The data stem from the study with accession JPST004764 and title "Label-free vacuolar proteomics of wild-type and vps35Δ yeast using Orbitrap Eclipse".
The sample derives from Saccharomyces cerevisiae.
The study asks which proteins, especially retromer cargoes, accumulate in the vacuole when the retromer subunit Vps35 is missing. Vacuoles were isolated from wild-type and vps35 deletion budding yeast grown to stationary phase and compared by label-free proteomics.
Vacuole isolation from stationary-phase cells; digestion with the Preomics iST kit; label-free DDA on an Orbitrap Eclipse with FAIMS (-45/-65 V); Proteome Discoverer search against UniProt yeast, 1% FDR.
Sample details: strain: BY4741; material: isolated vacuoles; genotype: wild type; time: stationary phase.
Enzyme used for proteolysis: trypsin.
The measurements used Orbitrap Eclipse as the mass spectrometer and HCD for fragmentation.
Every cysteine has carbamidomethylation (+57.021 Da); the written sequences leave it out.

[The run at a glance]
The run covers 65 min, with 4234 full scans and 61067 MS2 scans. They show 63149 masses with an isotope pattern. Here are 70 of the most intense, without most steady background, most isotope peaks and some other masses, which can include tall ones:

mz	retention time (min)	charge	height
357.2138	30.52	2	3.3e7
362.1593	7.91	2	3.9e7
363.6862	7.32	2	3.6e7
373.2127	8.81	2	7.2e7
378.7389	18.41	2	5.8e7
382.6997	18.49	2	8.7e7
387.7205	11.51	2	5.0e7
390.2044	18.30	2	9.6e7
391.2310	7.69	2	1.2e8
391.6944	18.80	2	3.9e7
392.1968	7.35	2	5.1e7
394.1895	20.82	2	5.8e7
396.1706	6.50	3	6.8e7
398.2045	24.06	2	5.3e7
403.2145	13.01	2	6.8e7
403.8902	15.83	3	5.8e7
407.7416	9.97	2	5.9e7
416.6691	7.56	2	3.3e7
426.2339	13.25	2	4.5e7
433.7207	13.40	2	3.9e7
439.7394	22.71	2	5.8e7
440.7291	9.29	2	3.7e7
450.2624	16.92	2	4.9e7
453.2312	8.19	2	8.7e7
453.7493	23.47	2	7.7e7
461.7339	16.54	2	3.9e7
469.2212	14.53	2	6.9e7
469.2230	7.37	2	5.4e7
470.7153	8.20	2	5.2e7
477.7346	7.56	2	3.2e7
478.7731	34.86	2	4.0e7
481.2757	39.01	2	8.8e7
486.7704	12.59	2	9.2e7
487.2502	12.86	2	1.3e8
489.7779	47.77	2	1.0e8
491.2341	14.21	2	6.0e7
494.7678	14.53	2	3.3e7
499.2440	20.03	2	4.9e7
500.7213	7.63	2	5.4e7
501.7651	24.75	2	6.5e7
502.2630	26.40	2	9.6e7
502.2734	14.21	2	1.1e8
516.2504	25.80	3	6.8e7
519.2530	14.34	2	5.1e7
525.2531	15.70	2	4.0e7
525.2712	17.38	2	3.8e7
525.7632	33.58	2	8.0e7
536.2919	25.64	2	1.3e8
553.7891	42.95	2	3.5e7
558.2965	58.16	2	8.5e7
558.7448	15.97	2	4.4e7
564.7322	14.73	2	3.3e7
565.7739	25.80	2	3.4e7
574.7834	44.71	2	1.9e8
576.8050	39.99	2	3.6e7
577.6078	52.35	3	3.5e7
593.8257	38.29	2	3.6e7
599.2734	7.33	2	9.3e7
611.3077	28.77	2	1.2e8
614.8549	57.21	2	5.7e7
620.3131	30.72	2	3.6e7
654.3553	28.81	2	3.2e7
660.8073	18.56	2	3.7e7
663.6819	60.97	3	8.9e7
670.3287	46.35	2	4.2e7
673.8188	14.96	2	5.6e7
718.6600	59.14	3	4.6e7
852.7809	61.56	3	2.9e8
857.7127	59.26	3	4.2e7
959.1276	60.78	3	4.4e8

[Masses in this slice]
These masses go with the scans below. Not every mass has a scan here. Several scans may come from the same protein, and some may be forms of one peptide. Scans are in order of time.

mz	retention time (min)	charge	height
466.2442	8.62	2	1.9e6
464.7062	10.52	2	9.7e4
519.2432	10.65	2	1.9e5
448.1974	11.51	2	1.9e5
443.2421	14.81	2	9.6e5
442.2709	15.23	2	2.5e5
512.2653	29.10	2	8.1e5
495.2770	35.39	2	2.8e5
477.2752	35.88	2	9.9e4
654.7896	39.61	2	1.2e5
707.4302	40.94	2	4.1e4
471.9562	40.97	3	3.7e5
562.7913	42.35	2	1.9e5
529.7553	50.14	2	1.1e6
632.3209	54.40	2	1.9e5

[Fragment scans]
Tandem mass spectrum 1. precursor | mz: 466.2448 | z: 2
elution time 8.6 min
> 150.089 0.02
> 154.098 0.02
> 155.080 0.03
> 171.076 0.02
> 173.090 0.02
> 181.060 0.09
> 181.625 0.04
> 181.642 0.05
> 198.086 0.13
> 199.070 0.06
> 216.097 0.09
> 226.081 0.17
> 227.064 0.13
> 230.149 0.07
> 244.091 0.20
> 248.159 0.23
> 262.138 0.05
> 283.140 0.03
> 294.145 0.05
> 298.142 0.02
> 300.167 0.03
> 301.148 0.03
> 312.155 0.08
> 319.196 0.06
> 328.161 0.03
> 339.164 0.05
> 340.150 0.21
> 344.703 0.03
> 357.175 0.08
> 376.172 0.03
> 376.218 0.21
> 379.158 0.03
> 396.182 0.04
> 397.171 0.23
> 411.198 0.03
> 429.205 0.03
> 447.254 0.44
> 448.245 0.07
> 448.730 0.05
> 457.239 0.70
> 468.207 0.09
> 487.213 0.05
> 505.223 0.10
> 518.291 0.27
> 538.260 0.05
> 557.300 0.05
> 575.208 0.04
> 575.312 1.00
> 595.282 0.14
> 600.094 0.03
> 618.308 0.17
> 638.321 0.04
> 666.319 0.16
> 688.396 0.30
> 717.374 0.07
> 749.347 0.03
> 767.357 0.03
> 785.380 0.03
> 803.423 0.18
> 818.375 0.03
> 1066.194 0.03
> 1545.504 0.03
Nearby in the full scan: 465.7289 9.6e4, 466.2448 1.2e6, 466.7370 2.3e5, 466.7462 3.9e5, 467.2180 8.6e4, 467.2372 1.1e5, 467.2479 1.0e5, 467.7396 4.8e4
Matched peaks:
m/z 248.16: y2
m/z 319.20: y3
m/z 376.22: y4
m/z 447.25: y5
m/z 518.29: y6
m/z 575.31: y7
m/z 688.40: y8
m/z 344.70: y8^2
m/z 803.42: y9
m/z 244.09: b2
m/z 357.18: b3
m/z 785.38: b9
m/z 230.15: y2-18
m/z 557.30: y7-18
m/z 226.08: b2-18
m/z 227.06: b2-17
m/z 339.16: b3-18
m/z 340.15: b3-17
m/z 396.18: b4-18
m/z 397.17: b4-17
m/z 468.21: b5-17
m/z 538.26: b6-18
m/z 595.28: b7-18
m/z 666.32: b8-18
m/z 216.10: a2
m/z 457.24: precursor-18^2
m/z 155.08: int. AT-18
m/z 173.09: int. AT
m/z 301.15: int. AGAT
Call: QDLGAAGATK, 99%

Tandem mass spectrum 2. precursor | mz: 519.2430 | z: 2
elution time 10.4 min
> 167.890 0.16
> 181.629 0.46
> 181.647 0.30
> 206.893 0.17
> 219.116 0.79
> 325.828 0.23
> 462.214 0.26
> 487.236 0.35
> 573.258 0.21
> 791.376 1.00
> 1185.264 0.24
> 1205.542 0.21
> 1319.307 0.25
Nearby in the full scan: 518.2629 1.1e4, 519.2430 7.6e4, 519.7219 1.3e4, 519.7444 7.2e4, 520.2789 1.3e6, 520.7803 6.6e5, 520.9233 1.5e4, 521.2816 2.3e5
Matched peaks:
m/z 462.21: y4
m/z 791.38: y7
m/z 573.26: y5-18
m/z 219.12: a2
Call: M[+15.9949]VTVEEADK, 90%

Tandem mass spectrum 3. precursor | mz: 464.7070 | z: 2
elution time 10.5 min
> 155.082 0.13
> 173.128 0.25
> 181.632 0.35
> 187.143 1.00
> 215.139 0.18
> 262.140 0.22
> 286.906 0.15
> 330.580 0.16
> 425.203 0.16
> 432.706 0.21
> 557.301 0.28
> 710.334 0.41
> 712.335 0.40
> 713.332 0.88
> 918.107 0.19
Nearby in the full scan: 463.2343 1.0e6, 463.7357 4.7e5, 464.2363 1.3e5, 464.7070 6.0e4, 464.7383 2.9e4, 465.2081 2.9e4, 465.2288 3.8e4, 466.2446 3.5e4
Matched peaks:
m/z 262.14: y2
m/z 425.20: y3
m/z 710.33: y6
m/z 155.08: b2-64
m/z 432.71: precursor-64^2
Call: AM[+15.9949]GDLYDK, 90%

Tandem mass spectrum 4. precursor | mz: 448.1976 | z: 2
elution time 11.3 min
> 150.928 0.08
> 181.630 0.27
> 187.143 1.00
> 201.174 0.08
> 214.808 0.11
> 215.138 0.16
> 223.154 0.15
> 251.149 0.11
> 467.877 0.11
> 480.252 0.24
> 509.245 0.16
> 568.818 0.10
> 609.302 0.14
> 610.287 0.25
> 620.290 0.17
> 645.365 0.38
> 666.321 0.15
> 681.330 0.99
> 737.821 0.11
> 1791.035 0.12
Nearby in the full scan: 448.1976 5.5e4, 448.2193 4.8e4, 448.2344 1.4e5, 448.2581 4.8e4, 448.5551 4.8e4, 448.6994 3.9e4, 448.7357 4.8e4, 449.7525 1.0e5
Matched peaks:
m/z 480.25: y4
m/z 609.30: y5
m/z 666.32: y6
Call: DNGESAFR, 90%

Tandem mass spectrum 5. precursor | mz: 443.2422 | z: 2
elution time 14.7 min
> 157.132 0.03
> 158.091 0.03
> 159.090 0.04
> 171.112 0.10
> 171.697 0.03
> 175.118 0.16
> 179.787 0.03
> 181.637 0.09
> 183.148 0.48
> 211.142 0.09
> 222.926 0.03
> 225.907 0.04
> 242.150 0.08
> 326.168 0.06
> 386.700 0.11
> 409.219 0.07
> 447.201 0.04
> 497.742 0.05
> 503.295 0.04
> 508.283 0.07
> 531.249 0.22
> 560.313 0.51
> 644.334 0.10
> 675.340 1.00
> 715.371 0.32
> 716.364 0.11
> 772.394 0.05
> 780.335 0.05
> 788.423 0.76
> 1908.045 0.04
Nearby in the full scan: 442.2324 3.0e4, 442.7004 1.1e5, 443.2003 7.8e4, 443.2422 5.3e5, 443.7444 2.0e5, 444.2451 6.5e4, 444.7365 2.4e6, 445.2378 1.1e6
Matched peaks:
m/z 175.12: y1
m/z 503.30: y4
m/z 560.31: y5
m/z 675.34: y6
m/z 788.42: y7
m/z 211.14: b2
m/z 326.17: b3
m/z 158.09: y1-17
m/z 183.15: a2
Call: PLDGNTLR, 99%

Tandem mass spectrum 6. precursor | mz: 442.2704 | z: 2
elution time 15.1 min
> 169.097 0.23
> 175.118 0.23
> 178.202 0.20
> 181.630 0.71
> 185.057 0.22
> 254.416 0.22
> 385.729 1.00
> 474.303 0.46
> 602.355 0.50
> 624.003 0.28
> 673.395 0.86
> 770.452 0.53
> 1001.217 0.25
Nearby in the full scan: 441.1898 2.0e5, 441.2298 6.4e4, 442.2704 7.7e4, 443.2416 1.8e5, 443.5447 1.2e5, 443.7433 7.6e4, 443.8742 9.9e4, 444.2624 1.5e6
Matched peaks:
m/z 175.12: y1
m/z 474.30: y4
m/z 602.36: y5
m/z 673.40: y6
m/z 770.45: y7
m/z 385.73: y7^2
m/z 169.10: int. PA
Call: IPAQTVVR, 90%; alternatively LPASNILR, 5%

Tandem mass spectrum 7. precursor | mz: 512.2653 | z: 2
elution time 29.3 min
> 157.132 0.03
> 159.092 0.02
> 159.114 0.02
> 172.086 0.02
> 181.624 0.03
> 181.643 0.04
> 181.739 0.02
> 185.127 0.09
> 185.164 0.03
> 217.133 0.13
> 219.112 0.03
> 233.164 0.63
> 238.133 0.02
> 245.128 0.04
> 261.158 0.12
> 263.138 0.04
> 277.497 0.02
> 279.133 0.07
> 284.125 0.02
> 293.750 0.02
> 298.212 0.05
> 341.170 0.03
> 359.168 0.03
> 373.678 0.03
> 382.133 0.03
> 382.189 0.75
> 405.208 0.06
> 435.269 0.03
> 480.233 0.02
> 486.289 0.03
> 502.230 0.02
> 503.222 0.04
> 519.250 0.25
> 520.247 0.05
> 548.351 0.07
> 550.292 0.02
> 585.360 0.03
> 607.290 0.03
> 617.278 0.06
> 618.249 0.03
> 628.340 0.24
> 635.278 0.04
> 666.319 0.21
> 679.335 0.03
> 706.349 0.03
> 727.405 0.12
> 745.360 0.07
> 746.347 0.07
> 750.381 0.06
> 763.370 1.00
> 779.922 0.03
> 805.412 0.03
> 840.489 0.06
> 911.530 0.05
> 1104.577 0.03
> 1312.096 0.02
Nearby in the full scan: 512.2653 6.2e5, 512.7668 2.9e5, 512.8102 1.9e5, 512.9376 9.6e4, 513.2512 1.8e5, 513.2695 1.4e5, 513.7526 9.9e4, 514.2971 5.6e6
Matched peaks:
m/z 405.21: y4
m/z 519.25: y5
m/z 666.32: y6
m/z 382.19: y7^2
m/z 261.16: b2
m/z 763.37: b7
m/z 373.68: y7-17^2
m/z 745.36: b7-18
m/z 746.35: b7-17
m/z 233.16: a2
m/z 217.13: int. PF-28
m/z 245.13: int. PF
m/z 359.17: int. PFN
m/z 503.22: int. PFNGS
Call: FLPFNGSNK, 99%

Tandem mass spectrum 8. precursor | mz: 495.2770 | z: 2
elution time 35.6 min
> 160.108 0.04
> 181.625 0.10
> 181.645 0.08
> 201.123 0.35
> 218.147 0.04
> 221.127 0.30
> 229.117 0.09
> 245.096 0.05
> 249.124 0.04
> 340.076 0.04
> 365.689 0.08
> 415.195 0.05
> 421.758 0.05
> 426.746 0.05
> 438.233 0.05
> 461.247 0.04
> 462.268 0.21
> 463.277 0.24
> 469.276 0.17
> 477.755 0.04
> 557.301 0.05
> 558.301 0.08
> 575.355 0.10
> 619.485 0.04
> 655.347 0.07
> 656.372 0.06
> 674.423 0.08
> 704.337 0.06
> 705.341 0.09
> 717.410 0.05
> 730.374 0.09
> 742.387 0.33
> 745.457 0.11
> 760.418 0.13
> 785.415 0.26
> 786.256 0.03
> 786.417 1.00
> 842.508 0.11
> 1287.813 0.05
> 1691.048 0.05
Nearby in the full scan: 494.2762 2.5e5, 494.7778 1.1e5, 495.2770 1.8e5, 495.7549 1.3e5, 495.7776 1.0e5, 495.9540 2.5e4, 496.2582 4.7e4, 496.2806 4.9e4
Matched peaks:
m/z 218.15: y2
m/z 462.27: y4
m/z 575.36: y5
m/z 674.42: y6
m/z 745.46: y7
m/z 842.51: y8
m/z 421.76: y8^2
m/z 245.10: b2
m/z 415.20: b4
m/z 201.12: y2-17
m/z 463.28: precursor-64^2
Call: M[+15.9949]PAVLPFAK, 99%

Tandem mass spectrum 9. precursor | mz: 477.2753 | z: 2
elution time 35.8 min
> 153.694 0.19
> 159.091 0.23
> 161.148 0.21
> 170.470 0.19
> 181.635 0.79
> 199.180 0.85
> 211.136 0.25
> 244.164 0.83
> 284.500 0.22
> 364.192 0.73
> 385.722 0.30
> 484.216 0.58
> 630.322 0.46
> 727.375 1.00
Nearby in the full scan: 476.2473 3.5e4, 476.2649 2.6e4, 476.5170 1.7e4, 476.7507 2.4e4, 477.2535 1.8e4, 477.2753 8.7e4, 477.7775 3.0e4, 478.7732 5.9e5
Matched peaks:
m/z 244.16: y2
m/z 630.32: y5
m/z 727.38: y6
m/z 364.19: y6^2
m/z 199.18: a2
m/z 484.22: int. PAWE
m/z 159.09: imm W
Call: LLPAWEPK, 90%

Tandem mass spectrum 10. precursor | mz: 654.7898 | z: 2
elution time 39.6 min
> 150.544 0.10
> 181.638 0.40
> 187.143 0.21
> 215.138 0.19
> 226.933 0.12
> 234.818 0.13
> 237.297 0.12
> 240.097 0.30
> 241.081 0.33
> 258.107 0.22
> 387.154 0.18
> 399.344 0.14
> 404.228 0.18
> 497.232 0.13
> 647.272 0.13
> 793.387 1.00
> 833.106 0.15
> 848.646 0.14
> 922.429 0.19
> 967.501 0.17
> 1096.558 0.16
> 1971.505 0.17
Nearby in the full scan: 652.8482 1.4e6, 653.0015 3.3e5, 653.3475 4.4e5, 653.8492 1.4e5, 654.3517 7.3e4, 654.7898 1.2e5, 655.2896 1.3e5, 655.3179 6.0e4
Matched peaks:
m/z 404.23: y3
m/z 793.39: y6
m/z 922.43: y7
m/z 387.15: b3
m/z 241.08: b2-18
Call: [+42.0106]-SEQEPYEWAK, 75%

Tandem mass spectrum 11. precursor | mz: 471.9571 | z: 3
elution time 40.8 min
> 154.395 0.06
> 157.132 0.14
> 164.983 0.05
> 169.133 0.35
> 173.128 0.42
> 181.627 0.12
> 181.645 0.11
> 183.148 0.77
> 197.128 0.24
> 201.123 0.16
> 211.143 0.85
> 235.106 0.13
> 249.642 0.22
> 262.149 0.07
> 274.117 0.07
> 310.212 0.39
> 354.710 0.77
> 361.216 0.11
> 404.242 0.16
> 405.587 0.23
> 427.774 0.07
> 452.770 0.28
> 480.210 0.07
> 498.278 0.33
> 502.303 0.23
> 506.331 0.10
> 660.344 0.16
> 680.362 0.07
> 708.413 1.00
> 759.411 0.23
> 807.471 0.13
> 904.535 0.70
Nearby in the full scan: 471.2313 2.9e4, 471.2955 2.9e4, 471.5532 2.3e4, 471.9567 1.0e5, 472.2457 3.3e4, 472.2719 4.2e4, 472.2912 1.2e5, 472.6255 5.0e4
Matched peaks:
m/z 262.15: y2
m/z 361.22: y3
m/z 498.28: y4
m/z 249.64: y4^2
m/z 708.41: y6
m/z 354.71: y6^2
m/z 807.47: y7
m/z 404.24: y7^2
m/z 904.54: y8
m/z 452.77: y8^2
m/z 502.30: y9^2
m/z 201.12: b2
m/z 173.13: a2
m/z 169.13: int. VP-28
m/z 183.15: int. PI-28
m/z 197.13: int. VP
m/z 211.14: int. PI
m/z 310.21: int. PIV
m/z 506.33: int. PIVPV
Call: VTPIVPVPIHVSR, 99%

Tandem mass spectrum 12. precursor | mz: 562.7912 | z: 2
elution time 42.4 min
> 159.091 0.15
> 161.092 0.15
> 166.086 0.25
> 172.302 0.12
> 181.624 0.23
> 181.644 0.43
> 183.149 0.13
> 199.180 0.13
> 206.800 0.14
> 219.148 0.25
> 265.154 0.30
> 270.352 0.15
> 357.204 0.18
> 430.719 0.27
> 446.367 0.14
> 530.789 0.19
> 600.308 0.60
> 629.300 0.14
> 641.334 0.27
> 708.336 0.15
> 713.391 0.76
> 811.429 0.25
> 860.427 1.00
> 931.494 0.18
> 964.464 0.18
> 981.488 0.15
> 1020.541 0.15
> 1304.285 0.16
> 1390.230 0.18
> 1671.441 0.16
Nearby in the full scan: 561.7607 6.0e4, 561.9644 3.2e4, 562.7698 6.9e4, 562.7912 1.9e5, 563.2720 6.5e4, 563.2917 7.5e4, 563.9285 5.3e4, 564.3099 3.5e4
Matched peaks:
m/z 166.09: y1
m/z 265.15: y2
m/z 600.31: b6
m/z 713.39: b7
m/z 357.20: b7^2
m/z 860.43: b8
m/z 430.72: b8^2
m/z 530.79: precursor-64^2
Call: RLGASDIM[+15.9949]VF, 75%

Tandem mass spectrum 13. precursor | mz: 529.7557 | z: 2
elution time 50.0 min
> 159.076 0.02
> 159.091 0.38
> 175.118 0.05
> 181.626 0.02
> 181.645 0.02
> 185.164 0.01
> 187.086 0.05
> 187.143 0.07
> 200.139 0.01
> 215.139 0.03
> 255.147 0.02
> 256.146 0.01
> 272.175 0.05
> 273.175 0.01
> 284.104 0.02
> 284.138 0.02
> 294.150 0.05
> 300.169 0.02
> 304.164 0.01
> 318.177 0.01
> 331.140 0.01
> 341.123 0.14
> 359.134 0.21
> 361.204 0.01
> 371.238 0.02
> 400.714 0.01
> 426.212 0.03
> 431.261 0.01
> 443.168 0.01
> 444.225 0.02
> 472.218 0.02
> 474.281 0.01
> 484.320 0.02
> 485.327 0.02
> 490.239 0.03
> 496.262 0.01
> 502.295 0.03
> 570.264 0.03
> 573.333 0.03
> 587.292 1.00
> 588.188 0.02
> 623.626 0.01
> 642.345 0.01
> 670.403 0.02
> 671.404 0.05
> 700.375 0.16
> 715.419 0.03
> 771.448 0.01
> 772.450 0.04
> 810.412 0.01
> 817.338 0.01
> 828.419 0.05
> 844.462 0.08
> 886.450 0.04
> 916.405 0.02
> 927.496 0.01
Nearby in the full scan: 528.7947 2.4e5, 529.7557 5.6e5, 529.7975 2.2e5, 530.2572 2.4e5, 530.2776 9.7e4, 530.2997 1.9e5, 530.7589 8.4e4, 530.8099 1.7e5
Matched peaks:
m/z 175.12: y1
m/z 304.16: y2
m/z 490.24: y3
m/z 587.29: y4
m/z 294.15: y4^2
m/z 700.38: y5
m/z 886.45: y6
m/z 359.13: b3
m/z 472.22: b4
m/z 570.26: y4-17
m/z 341.12: b3-18
m/z 331.14: a3
m/z 444.23: a4
m/z 256.15: int. PW-28
m/z 272.18: int. WL-28
m/z 284.14: int. PW
m/z 300.17: int. WL
m/z 159.09: imm W
Call: GDWLPWER, 99%

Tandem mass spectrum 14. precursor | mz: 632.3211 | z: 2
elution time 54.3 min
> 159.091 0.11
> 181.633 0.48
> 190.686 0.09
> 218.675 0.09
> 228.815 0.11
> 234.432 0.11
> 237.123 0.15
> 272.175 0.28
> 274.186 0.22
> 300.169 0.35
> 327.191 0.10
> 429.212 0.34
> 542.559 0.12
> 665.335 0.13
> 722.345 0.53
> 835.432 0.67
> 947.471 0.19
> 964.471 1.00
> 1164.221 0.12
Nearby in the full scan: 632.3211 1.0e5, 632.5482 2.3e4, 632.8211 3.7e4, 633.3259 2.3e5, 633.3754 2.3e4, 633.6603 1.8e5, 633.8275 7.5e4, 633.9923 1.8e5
Matched peaks:
m/z 274.19: y2
m/z 722.35: y6
m/z 835.43: y7
m/z 964.47: y8
m/z 300.17: b2
m/z 429.21: b3
m/z 272.18: a2
m/z 159.09: imm W
Call: IWEIGFEDVR, 99%

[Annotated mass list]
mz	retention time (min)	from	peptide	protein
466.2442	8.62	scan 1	QDLGAAGATK	NHP2
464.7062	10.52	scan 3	AM[+15.9949]GDLYDK	HSE1
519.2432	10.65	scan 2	M[+15.9949]VTVEEADK	GPI16
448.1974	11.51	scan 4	DNGESAFR	RPL13A (or a close relative)
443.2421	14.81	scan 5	PLDGNTLR	GPI16
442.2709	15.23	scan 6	IPAQTVVR	HSE1
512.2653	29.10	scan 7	FLPFNGSNK	YGL082W
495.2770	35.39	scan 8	M[+15.9949]PAVLPFAK	NHP2
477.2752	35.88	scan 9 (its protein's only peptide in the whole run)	LLPAWEPK	BPH1 (rests on one peptide)
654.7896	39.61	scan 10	[+42.0106]-SEQEPYEWAK (uncertain)	EMC4, if the peptide is right
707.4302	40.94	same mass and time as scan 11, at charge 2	VTPIVPVPIHVSR	GPI16
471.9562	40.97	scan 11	VTPIVPVPIHVSR	GPI16
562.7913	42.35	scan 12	RLGASDIM[+15.9949]VF (uncertain)	HIS1, if the peptide is right
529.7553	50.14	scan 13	GDWLPWER	EMC4
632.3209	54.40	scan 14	IWEIGFEDVR	ANP1

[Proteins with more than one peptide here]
- Scans 1 and 8: 2 peptides of H/ACA ribonucleoprotein complex subunit NHP2 (NHP2, P32495). These scans cover residues 24-32 and 108-117 of its 156 residues.
- Scans 2, 5 and 11: 3 peptides of GPI transamidase component GPI16 (GPI16, P38875). These scans cover residues 282-289, 387-399 and 575-583 of its 610 residues.
- Scans 3 and 6: 2 peptides of Class E vacuolar protein-sorting machinery protein HSE1 (HSE1, P38753). These scans cover residues 129-136 and 213-220 of its 452 residues.